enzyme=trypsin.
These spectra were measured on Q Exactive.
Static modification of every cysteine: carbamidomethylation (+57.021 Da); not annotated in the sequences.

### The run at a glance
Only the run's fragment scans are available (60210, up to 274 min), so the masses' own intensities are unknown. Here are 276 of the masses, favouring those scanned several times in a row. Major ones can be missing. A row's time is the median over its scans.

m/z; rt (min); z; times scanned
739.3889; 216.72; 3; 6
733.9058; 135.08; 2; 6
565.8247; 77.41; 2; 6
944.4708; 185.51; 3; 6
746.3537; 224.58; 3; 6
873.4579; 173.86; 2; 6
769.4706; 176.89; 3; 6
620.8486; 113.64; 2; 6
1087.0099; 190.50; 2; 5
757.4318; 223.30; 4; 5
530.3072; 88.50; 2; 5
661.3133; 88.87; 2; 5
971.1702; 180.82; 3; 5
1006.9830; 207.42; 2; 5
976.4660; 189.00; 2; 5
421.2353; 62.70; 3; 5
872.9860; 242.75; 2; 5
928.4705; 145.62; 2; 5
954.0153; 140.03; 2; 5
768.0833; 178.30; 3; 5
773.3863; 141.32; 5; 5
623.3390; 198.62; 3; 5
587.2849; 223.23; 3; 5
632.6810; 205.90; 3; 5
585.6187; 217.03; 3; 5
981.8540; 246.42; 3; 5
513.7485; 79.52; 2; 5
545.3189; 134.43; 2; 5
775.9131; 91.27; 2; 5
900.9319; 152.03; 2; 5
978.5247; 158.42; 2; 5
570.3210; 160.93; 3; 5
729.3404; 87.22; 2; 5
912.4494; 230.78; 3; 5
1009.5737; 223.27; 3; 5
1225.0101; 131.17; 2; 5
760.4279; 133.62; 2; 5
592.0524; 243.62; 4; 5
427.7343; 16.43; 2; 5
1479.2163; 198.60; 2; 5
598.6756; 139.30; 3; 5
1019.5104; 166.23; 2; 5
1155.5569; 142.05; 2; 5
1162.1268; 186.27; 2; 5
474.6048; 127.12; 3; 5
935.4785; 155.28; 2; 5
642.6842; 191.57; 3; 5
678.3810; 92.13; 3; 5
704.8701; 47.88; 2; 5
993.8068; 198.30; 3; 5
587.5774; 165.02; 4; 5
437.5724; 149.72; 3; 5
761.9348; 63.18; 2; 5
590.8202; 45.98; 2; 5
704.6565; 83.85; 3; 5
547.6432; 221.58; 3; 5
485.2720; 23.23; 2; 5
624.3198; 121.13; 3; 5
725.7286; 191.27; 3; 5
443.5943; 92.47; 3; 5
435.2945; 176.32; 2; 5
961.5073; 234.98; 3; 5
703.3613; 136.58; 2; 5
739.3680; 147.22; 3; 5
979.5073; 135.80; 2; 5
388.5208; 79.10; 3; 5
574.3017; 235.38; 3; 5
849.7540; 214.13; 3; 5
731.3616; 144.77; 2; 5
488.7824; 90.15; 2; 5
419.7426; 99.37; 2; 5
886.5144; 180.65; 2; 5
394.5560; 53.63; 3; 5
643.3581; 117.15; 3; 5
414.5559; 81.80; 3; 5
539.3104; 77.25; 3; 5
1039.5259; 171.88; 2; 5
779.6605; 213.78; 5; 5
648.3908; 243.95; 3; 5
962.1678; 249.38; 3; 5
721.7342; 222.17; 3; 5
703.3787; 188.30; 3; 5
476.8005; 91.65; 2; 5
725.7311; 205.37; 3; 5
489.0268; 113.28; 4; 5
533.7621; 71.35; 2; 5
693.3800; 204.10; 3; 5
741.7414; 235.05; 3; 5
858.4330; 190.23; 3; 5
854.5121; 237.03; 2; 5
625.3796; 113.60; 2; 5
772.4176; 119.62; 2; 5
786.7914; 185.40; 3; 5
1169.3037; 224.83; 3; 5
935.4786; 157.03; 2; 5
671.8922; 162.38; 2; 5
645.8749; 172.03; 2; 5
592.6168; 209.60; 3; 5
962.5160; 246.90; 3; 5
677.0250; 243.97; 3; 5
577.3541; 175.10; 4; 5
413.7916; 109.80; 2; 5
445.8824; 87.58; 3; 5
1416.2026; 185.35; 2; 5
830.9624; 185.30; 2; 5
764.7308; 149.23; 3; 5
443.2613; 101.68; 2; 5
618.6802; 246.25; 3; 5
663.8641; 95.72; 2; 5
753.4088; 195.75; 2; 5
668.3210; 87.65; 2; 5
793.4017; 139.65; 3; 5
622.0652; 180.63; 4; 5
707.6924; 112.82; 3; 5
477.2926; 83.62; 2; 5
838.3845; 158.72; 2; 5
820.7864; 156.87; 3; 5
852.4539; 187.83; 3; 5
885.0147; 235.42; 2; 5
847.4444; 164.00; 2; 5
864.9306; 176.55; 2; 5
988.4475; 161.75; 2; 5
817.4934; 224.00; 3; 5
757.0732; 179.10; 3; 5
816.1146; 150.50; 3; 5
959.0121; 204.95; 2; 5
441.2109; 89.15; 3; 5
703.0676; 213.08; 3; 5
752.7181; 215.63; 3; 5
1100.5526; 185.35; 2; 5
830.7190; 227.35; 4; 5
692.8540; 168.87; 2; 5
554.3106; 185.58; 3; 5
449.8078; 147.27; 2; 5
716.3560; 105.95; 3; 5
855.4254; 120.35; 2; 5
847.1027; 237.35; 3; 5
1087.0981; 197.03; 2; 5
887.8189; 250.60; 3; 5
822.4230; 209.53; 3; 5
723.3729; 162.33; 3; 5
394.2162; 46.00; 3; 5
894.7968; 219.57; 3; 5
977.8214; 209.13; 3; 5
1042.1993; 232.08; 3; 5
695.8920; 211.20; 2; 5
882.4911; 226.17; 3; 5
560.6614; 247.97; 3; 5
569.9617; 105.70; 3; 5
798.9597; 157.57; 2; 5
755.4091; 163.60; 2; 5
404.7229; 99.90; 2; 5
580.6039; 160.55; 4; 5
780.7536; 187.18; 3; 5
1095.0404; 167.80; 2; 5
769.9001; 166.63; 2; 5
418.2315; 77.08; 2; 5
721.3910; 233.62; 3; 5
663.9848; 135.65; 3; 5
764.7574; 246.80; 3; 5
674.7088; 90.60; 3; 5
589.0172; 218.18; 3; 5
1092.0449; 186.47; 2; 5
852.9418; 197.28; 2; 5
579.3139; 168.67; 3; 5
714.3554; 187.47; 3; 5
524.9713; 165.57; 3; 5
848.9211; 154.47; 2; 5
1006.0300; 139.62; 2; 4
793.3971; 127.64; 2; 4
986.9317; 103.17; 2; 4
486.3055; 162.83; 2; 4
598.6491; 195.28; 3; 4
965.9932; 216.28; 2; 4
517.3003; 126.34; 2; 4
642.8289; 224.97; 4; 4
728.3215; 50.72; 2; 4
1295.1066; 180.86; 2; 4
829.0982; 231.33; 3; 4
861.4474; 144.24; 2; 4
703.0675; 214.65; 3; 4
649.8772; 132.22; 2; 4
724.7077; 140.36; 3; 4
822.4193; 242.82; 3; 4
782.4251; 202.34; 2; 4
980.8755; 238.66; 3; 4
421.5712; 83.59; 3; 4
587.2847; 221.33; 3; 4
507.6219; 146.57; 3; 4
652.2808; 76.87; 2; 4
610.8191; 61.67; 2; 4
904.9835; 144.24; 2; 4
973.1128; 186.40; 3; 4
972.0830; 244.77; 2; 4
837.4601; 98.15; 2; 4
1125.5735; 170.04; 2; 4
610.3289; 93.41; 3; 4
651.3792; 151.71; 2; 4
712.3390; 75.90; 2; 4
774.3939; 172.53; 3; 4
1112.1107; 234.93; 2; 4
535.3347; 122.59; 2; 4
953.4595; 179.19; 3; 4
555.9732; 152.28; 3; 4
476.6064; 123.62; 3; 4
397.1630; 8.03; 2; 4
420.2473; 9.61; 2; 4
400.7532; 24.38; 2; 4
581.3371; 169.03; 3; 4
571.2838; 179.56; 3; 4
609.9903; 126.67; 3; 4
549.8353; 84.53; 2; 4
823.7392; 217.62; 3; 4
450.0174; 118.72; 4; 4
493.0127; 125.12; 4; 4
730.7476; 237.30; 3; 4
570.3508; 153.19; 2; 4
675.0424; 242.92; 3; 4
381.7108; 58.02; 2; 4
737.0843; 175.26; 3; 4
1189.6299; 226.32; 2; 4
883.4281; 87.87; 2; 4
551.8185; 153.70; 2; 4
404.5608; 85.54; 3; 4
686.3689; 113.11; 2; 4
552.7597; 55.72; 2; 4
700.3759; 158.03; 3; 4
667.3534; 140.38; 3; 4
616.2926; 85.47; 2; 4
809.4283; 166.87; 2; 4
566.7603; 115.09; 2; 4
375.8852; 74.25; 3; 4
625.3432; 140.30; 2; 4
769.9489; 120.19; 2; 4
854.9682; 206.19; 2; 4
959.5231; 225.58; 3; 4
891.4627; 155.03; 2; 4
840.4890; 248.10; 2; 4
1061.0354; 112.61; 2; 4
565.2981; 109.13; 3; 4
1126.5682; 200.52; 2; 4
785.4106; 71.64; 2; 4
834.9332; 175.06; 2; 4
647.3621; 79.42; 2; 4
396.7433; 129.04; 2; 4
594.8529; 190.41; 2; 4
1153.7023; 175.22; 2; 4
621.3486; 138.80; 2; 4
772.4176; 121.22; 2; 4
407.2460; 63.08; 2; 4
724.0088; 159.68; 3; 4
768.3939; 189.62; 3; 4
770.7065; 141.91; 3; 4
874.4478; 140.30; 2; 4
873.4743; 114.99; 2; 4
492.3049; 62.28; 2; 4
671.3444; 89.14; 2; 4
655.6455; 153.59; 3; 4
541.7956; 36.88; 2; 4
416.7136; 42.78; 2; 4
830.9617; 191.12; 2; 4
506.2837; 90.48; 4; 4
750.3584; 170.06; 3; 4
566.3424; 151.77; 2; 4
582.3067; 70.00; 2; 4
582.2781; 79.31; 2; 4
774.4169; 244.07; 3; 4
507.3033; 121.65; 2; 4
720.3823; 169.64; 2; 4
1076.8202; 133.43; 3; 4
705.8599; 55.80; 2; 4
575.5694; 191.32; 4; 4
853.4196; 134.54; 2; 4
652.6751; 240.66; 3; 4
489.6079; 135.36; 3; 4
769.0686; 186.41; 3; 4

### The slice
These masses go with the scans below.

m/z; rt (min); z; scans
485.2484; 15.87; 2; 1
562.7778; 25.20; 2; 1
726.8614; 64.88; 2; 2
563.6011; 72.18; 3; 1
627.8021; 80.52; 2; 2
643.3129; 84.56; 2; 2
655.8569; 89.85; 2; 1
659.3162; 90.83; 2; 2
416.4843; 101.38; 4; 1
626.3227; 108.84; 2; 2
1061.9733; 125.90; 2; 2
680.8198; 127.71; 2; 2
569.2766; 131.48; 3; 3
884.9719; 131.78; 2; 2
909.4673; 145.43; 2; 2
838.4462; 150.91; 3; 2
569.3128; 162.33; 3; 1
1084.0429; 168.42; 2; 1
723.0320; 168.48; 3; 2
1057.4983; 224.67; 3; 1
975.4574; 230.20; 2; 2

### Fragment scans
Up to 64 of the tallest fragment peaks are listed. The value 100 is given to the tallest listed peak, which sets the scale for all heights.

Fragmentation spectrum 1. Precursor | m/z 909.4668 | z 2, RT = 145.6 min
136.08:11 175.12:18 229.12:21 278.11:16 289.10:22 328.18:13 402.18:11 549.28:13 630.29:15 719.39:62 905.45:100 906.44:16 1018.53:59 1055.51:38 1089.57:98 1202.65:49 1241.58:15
Sequences that fit:
* IDVCQLAIADGITICR - very strong
Labelled peaks: 175.12 [y1], 229.12 [b2], 289.10 [internal CQ], 328.18 [b3], 402.18 [internal CQL], 549.28 [y4], 719.39 [y6], 905.45 [y8], 1018.53 [y9], 1089.57 [y10], 1202.65 [y11]

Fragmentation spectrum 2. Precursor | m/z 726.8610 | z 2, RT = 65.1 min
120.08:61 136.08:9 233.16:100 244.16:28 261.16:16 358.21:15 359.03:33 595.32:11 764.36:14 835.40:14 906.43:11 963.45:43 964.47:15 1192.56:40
Sequences that fit:
* FIGTAGAASSTMNPK - very strong
Labelled peaks: 120.08 [imm. F], 233.16 [a2], 244.16 [y2], 261.16 [b2], 358.21 [y3], 764.36 [y7], 835.40 [y8], 906.43 [y9], 963.45 [y10], 964.47 [b11], 1192.56 [y13]

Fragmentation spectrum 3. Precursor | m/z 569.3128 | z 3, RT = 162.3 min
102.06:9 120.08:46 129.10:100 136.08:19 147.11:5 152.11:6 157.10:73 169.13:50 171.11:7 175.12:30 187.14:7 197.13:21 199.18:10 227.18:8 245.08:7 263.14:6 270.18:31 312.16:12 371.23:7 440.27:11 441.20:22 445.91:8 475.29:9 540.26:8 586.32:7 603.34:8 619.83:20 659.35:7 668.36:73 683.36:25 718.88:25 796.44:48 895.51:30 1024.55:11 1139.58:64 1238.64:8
Sequences that fit:
* (+43.01)-LLTPVDEVLNEHKR - strong
Labelled peaks: 102.06 [imm. E], 129.10 [a1], 157.10 [b1], 169.13 [internal PV-CO], 175.12 [y1], 197.13 [internal PV], 245.08 [internal DE], 270.18 [b2], 312.16 [internal PVD], 371.23 [b3], 440.27 [y3], 441.20 [internal PVDE], 445.91 [y11+++], 540.26 [internal PVDEV], 619.83 [y10++], 659.35 [y11-H2O++], 668.36 [y11++], 683.36 [y5], 718.88 [y12++], 796.44 [y6], 895.51 [y7], 1024.55 [y8], 1139.58 [y9], 1238.64 [y10]

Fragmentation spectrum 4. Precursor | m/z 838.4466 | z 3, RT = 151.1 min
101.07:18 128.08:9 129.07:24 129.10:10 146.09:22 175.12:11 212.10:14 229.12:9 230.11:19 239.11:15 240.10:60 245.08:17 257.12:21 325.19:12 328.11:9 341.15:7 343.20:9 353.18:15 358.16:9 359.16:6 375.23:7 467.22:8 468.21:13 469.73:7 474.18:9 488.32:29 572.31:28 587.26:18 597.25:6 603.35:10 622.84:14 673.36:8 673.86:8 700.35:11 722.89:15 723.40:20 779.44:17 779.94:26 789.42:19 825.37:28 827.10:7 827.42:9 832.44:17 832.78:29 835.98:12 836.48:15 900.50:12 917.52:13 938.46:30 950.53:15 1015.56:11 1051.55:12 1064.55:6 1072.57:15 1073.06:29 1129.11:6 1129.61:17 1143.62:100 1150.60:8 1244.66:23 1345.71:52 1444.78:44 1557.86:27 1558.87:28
Sequences that fit:
* QQIDETQIIVTTPEKWDIVTR - very strong
Labelled peaks: 101.07 [a1], 175.12 [y1], 212.10 [internal TQ-H2O], 229.12 [internal ID], 230.11 [internal TQ], 239.11 [b2-H2O], 240.10 [b2-NH3], 245.08 [internal DE], 257.12 [b2], 325.19 [internal TQI-H2O], 341.15 [internal ETQ-H2O], 343.20 [internal TQI], 353.18 [b3-NH3], 358.16 [internal IDE], 359.16 [internal ETQ], 375.23 [y3], 467.22 [b4-H2O], 468.21 [b4-NH3], 474.18 [internal DETQ], 488.32 [y4], 572.31 [y9++], 597.25 [b5-NH3], 603.35 [y5], 622.84 [y10++], 673.36 [y11++], 722.89 [y12++], 723.40 [y12++ isotope], 779.44 [y13++], 779.94 [y13++ isotope], 789.42 [y6], 825.37 [b7-H2O], 832.44 [precursor-H2O+++], 832.78 [precursor-NH3+++], 835.98 [y14++], 836.48 [y14++ isotope], 900.50 [y7-NH3], 917.52 [y7], 938.46 [b8-H2O], 950.53 [y16++], 1051.55 [b9-H2O], 1072.57 [y18++], 1073.06 [y18++ isotope], 1129.11 [y19++], 1143.62 [y9], 1150.60 [b10-H2O], 1244.66 [y10], 1345.71 [y11], 1444.78 [y12], 1557.86 [y13], 1558.87 [y13 isotope]

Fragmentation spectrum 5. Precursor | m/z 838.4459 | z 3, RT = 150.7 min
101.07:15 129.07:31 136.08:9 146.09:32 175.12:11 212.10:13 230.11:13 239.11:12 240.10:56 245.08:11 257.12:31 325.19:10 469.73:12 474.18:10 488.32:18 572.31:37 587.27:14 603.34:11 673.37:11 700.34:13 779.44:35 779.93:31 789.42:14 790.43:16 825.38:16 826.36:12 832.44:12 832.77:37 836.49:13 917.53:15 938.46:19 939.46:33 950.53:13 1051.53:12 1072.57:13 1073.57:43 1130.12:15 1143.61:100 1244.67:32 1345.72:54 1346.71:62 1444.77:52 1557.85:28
The same precursor as scan 4 and at about the same time. Recurring here: that scan's y10, y11, y11++, y12, y13, y13++, y16++ and y18++.
Sequences that fit:
* QQIDETQIIVTTPEKWDIVTR - very strong
Labelled peaks: 101.07 [a1], 175.12 [y1], 212.10 [internal TQ-H2O], 230.11 [internal TQ], 239.11 [b2-H2O], 240.10 [b2-NH3], 245.08 [internal DE], 257.12 [b2], 474.18 [internal DETQ], 488.32 [y4], 572.31 [y9++], 603.34 [y5], 673.37 [y11++], 779.44 [y13++], 789.42 [y6], 825.38 [b7-H2O], 826.36 [b7-NH3], 832.44 [precursor-H2O+++], 832.77 [precursor-NH3+++], 917.53 [y7], 938.46 [b8-H2O], 939.46 [b8-NH3], 950.53 [y16++], 1051.53 [b9-H2O], 1072.57 [y18++], 1143.61 [y9], 1244.67 [y10], 1345.72 [y11], 1346.71 [y11 isotope], 1444.77 [y12], 1557.85 [y13]

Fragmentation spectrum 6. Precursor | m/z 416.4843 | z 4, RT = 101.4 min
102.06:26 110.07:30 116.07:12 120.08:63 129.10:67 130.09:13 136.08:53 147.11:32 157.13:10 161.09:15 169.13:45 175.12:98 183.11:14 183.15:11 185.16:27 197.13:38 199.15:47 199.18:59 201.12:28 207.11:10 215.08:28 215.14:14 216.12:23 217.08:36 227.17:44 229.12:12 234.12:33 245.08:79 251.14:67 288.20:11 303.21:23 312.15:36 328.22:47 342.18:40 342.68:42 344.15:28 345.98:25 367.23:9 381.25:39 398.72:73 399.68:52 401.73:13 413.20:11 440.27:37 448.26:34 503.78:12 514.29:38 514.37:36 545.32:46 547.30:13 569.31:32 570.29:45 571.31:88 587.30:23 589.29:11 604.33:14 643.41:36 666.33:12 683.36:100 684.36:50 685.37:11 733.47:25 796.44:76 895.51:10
Compared with scan 3, this peptide measures about 43.01 Da lighter. The peaks in common include scan 3's y1, y3, y5, y6 and y7. Moved by the same mass: that scan's b2 to 227.17, b3 to 328.22.
Sequences that fit:
* LLTPVDEVLNEHKR - very strong
Labelled peaks: 102.06 [imm. E], 110.07 [imm. H], 175.12 [y1], 199.18 [a2], 227.17 [b2], 303.21 [y2], 312.15 [internal PVD], 328.22 [b3], 342.18 [y5++], 344.15 [internal VDE], 398.72 [y6++], 413.20 [internal TPVD], 440.27 [y3], 448.26 [y7++], 503.78 [y8-H2O++], 569.31 [y4], 570.29 [y9++], 666.33 [y5-NH3], 683.36 [y5], 796.44 [y6], 895.51 [y7]

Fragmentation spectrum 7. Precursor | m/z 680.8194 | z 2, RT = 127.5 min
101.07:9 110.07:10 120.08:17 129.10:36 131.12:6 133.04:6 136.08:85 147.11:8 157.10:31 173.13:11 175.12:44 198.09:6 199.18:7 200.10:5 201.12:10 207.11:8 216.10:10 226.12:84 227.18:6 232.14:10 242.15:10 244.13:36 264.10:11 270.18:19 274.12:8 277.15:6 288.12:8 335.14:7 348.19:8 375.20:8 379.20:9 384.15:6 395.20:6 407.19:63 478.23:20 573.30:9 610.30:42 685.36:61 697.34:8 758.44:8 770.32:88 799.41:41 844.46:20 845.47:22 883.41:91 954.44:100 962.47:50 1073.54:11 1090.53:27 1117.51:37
Sequences that fit:
* (+43.01)-SLYALCSQYGR - strong
Labelled peaks: 101.07 [imm. Q], 133.04 [imm. C(cam)], 136.08 [imm. Y], 175.12 [y1], 198.09 [internal SQ-H2O], 216.10 [internal SQ], 226.12 [b2-H2O], 232.14 [y2], 244.13 [b2], 274.12 [internal LC], 277.15 [internal LY], 348.19 [internal LYA], 379.20 [a3], 395.20 [y3], 407.19 [b3], 478.23 [b4], 573.30 [b5-H2O], 610.30 [y5], 770.32 [y6], 883.41 [y7], 954.44 [y8], 1117.51 [y9]

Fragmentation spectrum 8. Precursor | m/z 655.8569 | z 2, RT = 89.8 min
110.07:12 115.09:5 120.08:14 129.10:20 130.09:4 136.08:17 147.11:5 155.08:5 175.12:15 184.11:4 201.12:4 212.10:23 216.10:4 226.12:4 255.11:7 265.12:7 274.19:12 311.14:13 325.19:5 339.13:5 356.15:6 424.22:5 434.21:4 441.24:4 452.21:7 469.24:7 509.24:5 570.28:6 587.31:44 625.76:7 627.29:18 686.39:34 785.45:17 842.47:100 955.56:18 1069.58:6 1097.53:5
Sequences that fit:
* SGPNLGVVPSEVR - very strong
Labelled peaks: 155.08 [internal GP], 175.12 [y1], 184.11 [internal PN-CO], 212.10 [internal PN], 274.19 [y2], 325.19 [internal PNL], 339.13 [b4-NH3], 356.15 [b4], 441.24 [a5], 452.21 [b5-NH3], 469.24 [b5], 509.24 [b6-NH3], 570.28 [y5-NH3], 587.31 [y5], 686.39 [y6], 785.45 [y7], 842.47 [y8], 955.56 [y9], 1069.58 [y10]

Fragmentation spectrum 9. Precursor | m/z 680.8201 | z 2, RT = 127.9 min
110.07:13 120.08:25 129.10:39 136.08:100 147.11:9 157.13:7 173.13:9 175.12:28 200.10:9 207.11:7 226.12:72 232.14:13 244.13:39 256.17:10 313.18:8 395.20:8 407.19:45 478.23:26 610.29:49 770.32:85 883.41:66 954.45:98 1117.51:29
Same precursor as scan 7 and at about the same time. Shared peaks include scan 7's y1, y2, y3, y5, y6, y7, y8 and y9.
Sequences that fit:
* (+43.01)-SLYALCSQYGR - strong
Labelled peaks: 136.08 [imm. Y], 175.12 [y1], 226.12 [b2-H2O], 232.14 [y2], 244.13 [b2], 395.20 [y3], 407.19 [b3], 478.23 [b4], 610.29 [y5], 770.32 [y6], 883.41 [y7], 954.45 [y8], 1117.51 [y9]

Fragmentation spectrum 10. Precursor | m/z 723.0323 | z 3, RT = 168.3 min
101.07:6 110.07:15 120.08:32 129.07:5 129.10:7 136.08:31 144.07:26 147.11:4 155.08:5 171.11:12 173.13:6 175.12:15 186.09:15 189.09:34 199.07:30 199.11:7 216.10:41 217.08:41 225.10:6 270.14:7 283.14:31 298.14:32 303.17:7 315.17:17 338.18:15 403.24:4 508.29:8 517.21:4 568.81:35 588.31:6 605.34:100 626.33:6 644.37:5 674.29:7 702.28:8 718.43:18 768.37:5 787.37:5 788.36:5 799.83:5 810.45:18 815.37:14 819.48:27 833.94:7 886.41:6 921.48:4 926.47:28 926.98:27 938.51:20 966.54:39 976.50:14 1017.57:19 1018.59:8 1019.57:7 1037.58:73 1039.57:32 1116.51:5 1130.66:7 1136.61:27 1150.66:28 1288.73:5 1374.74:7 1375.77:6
Sequences that fit:
* DTVGQYESHIAFTLPGLYR - very strong
Labelled peaks: 101.07 [imm. Q], 110.07 [imm. H], 120.08 [imm. F], 136.08 [imm. Y], 155.08 [internal PG], 171.11 [internal GL], 175.12 [y1], 186.09 [internal GQ], 189.09 [a2], 199.07 [b2-H2O], 217.08 [b2], 225.10 [internal SH], 298.14 [b3-H2O], 303.17 [y5++], 338.18 [y2], 508.29 [y4], 517.21 [internal YESH], 588.31 [y5-NH3], 605.34 [y5], 644.37 [y11++], 718.43 [y6], 819.48 [y7], 833.94 [y14++], 926.47 [y16++], 966.54 [y8], 1019.57 [y9-H2O], 1037.58 [y9], 1150.66 [y10], 1374.74 [y12]

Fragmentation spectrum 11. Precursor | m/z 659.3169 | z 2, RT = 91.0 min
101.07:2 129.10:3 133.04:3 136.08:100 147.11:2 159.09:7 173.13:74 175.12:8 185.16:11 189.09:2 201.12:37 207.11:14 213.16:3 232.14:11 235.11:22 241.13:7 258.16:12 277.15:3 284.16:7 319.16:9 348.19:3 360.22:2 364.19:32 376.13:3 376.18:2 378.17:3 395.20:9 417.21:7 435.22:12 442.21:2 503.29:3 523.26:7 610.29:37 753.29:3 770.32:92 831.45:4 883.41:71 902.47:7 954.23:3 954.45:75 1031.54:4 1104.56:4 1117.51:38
Against scan 7, this peptide measures about 43.00 Da lighter. The peaks in common include scan 7's y1, y2, y3, y5, y6, y7, y8 and y9. Shifted by that mass: scan 7's b2 to 201.12, b3 to 364.19, b4 to 435.22.
Sequences that fit:
* SLYALCSQYGR - very strong
Labelled peaks: 101.07 [imm. Q], 133.04 [imm. C(cam)], 136.08 [imm. Y], 173.13 [a2], 175.12 [y1], 201.12 [b2], 207.11 [internal YA-CO], 232.14 [y2], 235.11 [internal YA], 277.15 [internal LY], 348.19 [internal LYA], 364.19 [b3], 376.13 [internal CSQ], 378.17 [y3-NH3], 395.20 [y3], 417.21 [b4-H2O], 435.22 [b4], 442.21 [y7++], 523.26 [y4], 610.29 [y5], 753.29 [y6-NH3], 770.32 [y6], 883.41 [y7], 954.45 [y8], 1117.51 [y9]

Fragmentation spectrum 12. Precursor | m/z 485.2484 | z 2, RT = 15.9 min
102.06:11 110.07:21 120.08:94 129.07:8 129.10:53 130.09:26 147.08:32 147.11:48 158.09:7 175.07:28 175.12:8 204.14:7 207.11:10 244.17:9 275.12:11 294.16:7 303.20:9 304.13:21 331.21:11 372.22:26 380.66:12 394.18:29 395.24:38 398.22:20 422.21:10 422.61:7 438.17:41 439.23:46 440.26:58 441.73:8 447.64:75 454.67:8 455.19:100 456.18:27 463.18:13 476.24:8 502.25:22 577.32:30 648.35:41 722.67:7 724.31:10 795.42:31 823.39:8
Sequences that fit:
* SSFAHHGVK - very strong
Labelled peaks: 110.07 [imm. H], 120.08 [imm. F], 129.10 [y1-H2O], 130.09 [y1-NH3], 147.08 [a2], 147.11 [y1], 175.07 [b2], 275.12 [internal HH], 294.16 [internal HGV], 303.20 [y3], 304.13 [b3-H2O], 398.22 [y7++], 440.26 [y4], 441.73 [y8++], 476.24 [precursor-H2O++], 577.32 [y5], 648.35 [y6], 724.31 [b7], 795.42 [y7], 823.39 [b8]

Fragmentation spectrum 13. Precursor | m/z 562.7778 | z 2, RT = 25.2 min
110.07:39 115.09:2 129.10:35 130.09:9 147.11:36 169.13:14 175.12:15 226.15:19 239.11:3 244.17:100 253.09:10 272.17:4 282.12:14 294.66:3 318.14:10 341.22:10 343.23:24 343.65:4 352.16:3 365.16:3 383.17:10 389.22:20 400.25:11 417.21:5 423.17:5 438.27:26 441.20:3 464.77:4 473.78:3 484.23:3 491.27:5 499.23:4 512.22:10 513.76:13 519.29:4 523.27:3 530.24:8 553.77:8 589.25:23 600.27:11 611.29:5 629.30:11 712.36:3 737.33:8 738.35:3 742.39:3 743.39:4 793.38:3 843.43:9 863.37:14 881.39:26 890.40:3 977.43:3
Sequences that fit:
* SGHTFVHDPK - very strong
Labelled peaks: 110.07 [imm. H], 129.10 [y1-H2O], 130.09 [y1-NH3], 147.11 [y1], 226.15 [y2-H2O], 239.11 [internal HT], 244.17 [y2], 253.09 [internal HD], 282.12 [b3], 352.16 [internal VHD], 365.16 [b4-H2O], 383.17 [b4], 441.20 [b8++], 499.23 [internal FVHD], 512.22 [b5-H2O], 530.24 [b5], 553.77 [precursor-H2O++], 611.29 [b6-H2O], 629.30 [b6], 742.39 [y6], 843.43 [y7], 863.37 [b8-H2O], 881.39 [b8]

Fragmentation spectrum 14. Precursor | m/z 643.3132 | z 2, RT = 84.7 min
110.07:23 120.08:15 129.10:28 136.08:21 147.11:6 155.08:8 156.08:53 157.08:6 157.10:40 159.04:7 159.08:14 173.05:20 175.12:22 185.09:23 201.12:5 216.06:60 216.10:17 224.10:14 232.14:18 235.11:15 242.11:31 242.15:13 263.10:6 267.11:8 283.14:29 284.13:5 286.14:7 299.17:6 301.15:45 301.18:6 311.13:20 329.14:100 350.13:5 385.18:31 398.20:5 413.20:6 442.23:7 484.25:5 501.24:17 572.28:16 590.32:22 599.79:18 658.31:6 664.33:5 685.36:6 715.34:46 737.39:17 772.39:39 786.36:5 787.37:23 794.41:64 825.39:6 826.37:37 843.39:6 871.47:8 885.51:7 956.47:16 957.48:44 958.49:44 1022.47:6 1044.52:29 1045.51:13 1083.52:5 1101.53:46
Sequences that fit: no confident match
Seems to contain ions of: TGGLSVSLAGPDGR [z=2] - 159.08 [b2], 175.12 [y1], 216.10 [b3], 232.14 [y2], 501.24 [y5], 572.28 [y6], 685.36 [y7], 772.39 [y8], 871.47 [y9]

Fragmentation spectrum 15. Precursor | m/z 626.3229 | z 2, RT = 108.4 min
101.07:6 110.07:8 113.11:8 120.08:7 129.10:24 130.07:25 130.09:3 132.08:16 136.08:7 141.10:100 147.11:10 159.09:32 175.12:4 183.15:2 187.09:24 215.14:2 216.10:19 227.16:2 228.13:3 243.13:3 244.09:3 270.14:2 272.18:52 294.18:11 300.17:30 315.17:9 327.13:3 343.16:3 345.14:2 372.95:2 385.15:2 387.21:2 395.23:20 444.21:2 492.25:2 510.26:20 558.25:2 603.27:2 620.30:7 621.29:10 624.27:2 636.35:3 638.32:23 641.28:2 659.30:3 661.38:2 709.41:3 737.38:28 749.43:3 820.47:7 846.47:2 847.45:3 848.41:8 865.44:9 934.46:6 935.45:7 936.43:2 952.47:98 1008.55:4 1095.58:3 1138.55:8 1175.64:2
Sequences that fit:
* LWSQVQDTFK - very strong
Labelled peaks: 101.07 [imm. Q], 120.08 [imm. F], 129.10 [y1-H2O], 130.09 [y1-NH3], 147.11 [y1], 159.09 [imm. W], 216.10 [internal SQ], 228.13 [internal QV], 244.09 [internal QD], 272.18 [a2], 294.18 [y2], 300.17 [b2], 315.17 [internal SQV], 343.16 [internal VQD], 387.21 [b3], 395.23 [y3], 444.21 [internal VQDT], 492.25 [y4-H2O], 510.26 [y4], 620.30 [y5-H2O], 621.29 [y5-NH3], 638.32 [y5], 737.38 [y6], 848.41 [y7-NH3], 865.44 [y7], 934.46 [y8-H2O], 935.45 [y8-NH3], 952.47 [y8], 1138.55 [y9]

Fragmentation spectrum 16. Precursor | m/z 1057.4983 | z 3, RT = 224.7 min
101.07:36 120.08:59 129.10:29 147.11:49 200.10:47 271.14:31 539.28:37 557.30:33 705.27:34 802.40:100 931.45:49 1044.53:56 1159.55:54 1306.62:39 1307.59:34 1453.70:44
Sequences that fit:
* EKGLEPSEFEDSVAQAFFDLENGNQELK - strong
Labelled peaks: 101.07 [imm. Q], 120.08 [imm. F], 129.10 [y1-H2O], 147.11 [y1], 200.10 [internal AQ], 271.14 [internal AQA], 539.28 [b5-H2O], 557.30 [b5], 705.27 [internal PSEFED], 802.40 [y7], 931.45 [y8], 1044.53 [y9], 1159.55 [y10], 1306.62 [y11], 1307.59 [y23++], 1453.70 [y12]

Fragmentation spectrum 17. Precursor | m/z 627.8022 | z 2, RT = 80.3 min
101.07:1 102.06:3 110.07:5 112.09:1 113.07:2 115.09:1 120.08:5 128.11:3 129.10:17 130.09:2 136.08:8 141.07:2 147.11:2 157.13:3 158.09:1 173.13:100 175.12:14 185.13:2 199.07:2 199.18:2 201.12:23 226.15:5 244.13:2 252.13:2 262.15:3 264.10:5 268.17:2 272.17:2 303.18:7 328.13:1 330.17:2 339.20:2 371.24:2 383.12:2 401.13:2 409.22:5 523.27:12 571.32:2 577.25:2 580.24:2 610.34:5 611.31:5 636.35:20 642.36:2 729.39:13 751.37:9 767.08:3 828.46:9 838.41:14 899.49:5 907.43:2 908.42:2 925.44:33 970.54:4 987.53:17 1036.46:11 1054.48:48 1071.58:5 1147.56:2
Sequences that fit:
* SIESSDLNFSR - strong
* SLESSDLNFSR - very weak
Mass alone cannot separate the I and L versions.
Labelled peaks (top candidate): 102.06 [imm. E], 112.09 [imm. R-NH3], 120.08 [imm. F], 158.09 [y1-NH3], 173.13 [a2], 175.12 [y1], 201.12 [b2], 262.15 [y2], 330.17 [b3], 409.22 [y3], 523.27 [y4], 636.35 [y5], 751.37 [y6], 838.41 [y7], 907.43 [y8-H2O], 908.42 [y8-NH3], 925.44 [y8], 1036.46 [y9-H2O], 1054.48 [y9]

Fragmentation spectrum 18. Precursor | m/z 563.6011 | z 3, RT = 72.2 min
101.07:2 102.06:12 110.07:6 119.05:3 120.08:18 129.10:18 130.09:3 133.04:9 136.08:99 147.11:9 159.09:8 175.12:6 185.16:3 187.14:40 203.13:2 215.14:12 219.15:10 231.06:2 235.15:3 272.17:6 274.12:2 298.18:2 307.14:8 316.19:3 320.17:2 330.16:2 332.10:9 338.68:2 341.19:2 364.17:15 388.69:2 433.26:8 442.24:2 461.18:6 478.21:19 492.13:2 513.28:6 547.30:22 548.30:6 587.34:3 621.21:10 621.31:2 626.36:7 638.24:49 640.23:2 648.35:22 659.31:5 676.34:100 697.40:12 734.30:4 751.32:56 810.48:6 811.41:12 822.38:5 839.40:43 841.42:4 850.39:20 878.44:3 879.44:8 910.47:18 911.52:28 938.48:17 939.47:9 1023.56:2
Sequences that fit:
* RYINEYVICNGCK - very strong
Labelled peaks: 102.06 [imm. E], 129.10 [y1-H2O], 130.09 [y1-NH3], 133.04 [imm. C(cam)], 136.08 [imm. Y], 147.11 [y1], 274.12 [internal IC], 307.14 [y2], 320.17 [b2], 330.16 [b5-NH3++], 332.10 [internal CNG], 338.68 [b5++], 364.17 [y3], 433.26 [b3], 461.18 [y4-NH3], 478.21 [y4], 492.13 [internal CNGC], 547.30 [b4], 621.21 [y5-NH3], 638.24 [y5], 648.35 [a5], 659.31 [b5-NH3], 676.34 [b5], 734.30 [y6-NH3], 751.32 [y6], 811.41 [a6], 822.38 [b6-NH3], 839.40 [b6], 850.39 [y7], 910.47 [a7], 938.48 [b7]
Further peaks fit a co-eluting peptide: TITLALATGHK [z=2] - 215.14 [b2], 316.19 [b3], 341.19 [y3], 442.24 [y4], 513.28 [y5], 626.36 [y6], 697.40 [y7], 810.48 [y8], 911.52 [y9]

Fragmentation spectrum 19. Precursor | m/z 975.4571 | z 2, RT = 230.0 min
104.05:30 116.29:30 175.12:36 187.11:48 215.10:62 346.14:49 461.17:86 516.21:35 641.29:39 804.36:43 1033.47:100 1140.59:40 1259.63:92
Sequences that fit:
* DVMDMVLITQYFDTMK - strong
Labelled peaks: 104.05 [imm. M], 187.11 [a2], 215.10 [b2], 346.14 [b3], 461.17 [b4], 804.36 [b7], 1033.47 [y8], 1259.63 [y10]

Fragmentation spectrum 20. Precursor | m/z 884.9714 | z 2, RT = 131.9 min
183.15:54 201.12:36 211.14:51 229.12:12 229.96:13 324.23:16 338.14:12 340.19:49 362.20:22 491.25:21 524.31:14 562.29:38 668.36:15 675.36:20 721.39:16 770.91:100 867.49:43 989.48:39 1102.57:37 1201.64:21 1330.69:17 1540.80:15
Sequences that fit:
* DIPIEVLELDNKND(+14.02)K - very weak
* DIPIEVLELD(+14.02)NKNDK - very weak
* DIPIEVLE(+14.02)LDNKNDK - very weak
The doubt is over which residue is modified.
Labelled peaks (top candidate): 183.15 [internal IP-CO], 201.12 [a2], 211.14 [internal IP], 229.12 [b2], 324.23 [internal IPI], 340.19 [internal PIE], 770.91 [y13++], 989.48 [y8], 1102.57 [y9], 1201.64 [y10], 1330.69 [y11], 1540.80 [y13]

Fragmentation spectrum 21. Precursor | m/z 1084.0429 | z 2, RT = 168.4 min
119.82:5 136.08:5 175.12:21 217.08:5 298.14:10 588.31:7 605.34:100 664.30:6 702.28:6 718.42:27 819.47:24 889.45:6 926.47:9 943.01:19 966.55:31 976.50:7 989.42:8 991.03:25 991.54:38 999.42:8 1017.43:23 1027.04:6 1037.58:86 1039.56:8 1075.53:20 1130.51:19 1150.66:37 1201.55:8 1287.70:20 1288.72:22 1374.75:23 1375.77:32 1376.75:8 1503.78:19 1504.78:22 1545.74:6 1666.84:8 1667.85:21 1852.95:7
Same neutral mass as scan 10, at another charge and at about the same time. Shared peaks include scan 10's y5, y6, y7, y8, y9, y10, y12 and y16++.
Sequences that fit:
* DTVGQYESHIAFTLPGLYR - very strong
Labelled peaks: 136.08 [imm. Y], 175.12 [y1], 217.08 [b2], 298.14 [b3-H2O], 588.31 [y5-NH3], 605.34 [y5], 664.30 [b6], 718.42 [y6], 819.47 [y7], 889.45 [y15-NH3++], 926.47 [y16++], 966.55 [y8], 989.42 [a9], 999.42 [b9-H2O], 1017.43 [b9], 1037.58 [y9], 1075.53 [precursor-NH3++], 1130.51 [b10], 1150.66 [y10], 1201.55 [b11], 1287.70 [y11], 1288.72 [y11 isotope], 1374.75 [y12], 1503.78 [y13], 1504.78 [y13 isotope], 1545.74 [b14-NH3], 1666.84 [y14]

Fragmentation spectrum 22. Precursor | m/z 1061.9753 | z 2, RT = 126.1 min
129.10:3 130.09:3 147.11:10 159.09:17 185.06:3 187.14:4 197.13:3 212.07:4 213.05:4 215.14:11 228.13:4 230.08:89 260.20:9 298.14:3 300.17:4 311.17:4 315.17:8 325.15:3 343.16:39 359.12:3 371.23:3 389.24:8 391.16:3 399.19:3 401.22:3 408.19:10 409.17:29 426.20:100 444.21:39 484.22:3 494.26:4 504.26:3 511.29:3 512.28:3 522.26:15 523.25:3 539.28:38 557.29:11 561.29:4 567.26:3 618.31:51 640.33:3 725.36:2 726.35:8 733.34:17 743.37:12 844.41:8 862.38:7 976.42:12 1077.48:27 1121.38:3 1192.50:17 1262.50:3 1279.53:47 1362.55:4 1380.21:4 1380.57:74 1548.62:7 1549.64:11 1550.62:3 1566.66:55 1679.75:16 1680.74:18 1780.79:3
Sequences that fit:
* DNLTLWTSDTNEDGGDEIK - very strong
Labelled peaks: 129.10 [y1-H2O], 130.09 [y1-NH3], 147.11 [y1], 159.09 [imm. W], 187.14 [internal LT-CO], 197.13 [internal LT-H2O], 212.07 [b2-H2O], 213.05 [b2-NH3], 215.14 [internal LT], 228.13 [internal NL], 230.08 [b2], 260.20 [y2], 300.17 [internal LW], 315.17 [a3], 325.15 [b3-H2O], 343.16 [b3], 359.12 [internal NED], 371.23 [y3-H2O], 389.24 [y3], 401.22 [internal TLW], 426.20 [b4-H2O], 444.21 [b4], 539.28 [b5-H2O], 557.29 [b5], 561.29 [y5], 618.31 [y6], 725.36 [b6-H2O], 726.35 [b6-NH3], 733.34 [y7], 743.37 [b6], 862.38 [y8], 976.42 [y9], 1077.48 [y10], 1192.50 [y11], 1262.50 [y12-NH3], 1279.53 [y12], 1362.55 [y13-H2O], 1380.57 [y13], 1549.64 [y14-NH3], 1566.66 [y14], 1679.75 [y15], 1680.74 [y15 isotope], 1780.79 [y16]

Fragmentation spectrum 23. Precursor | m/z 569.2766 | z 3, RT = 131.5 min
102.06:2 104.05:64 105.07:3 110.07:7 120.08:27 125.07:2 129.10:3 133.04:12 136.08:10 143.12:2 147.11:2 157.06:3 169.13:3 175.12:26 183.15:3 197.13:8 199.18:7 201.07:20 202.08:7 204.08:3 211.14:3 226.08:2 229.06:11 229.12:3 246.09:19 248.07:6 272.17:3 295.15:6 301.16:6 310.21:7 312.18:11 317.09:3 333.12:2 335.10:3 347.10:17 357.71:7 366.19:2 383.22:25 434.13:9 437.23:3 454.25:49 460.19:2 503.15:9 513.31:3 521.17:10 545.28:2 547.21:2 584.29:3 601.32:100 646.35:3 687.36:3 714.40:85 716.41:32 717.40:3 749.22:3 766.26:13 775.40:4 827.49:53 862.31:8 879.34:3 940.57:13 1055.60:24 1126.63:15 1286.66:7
Sequences that fit:
* MNSSCADILLFAAHR - very strong
Labelled peaks: 104.05 [imm. M], 110.07 [imm. H], 120.08 [imm. F], 133.04 [imm. C(cam)], 175.12 [y1], 202.08 [internal NS], 229.06 [b2-NH3], 229.12 [internal DI], 246.09 [b2], 248.07 [internal SC], 295.15 [y2-NH3], 301.16 [y5++], 312.18 [y2], 317.09 [internal SSC-H2O], 333.12 [b3], 335.10 [internal SSC], 347.10 [internal CAD], 357.71 [y6++], 366.19 [y3-NH3], 383.22 [y3], 434.13 [internal SCAD], 437.23 [y4-NH3], 454.25 [y4], 460.19 [internal CADI], 584.29 [y5-NH3], 601.32 [y5], 687.36 [y12++], 714.40 [y6], 749.22 [b7-NH3], 766.26 [b7], 827.49 [y7], 862.31 [b8-NH3], 879.34 [b8], 940.57 [y8], 1055.60 [y9], 1126.63 [y10], 1286.66 [y11]

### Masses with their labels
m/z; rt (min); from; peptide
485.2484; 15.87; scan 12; SSFAHHGVK
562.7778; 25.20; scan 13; SGHTFVHDPK
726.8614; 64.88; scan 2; FIGTAGAASSTMNPK
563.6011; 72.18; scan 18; RYINEYVICNGCK
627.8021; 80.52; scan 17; SIESSDLNFSR
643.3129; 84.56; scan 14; unknown
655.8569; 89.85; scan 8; SGPNLGVVPSEVR
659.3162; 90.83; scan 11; SLYALCSQYGR
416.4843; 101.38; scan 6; LLTPVDEVLNEHKR
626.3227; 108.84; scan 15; LWSQVQDTFK
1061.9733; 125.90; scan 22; DNLTLWTSDTNEDGGDEIK
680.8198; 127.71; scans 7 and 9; (+43.01)-SLYALCSQYGR
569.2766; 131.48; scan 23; MNSSCADILLFAAHR
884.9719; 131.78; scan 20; DIPIEVLELDNKND(+14.02)K (only a guess)
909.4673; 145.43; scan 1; IDVCQLAIADGITICR
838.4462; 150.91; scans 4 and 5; QQIDETQIIVTTPEKWDIVTR
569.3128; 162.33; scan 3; (+43.01)-LLTPVDEVLNEHKR
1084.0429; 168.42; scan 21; DTVGQYESHIAFTLPGLYR
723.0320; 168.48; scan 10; DTVGQYESHIAFTLPGLYR
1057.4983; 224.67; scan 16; EKGLEPSEFEDSVAQAFFDLENGNQELK
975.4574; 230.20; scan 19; DVMDMVLITQYFDTMK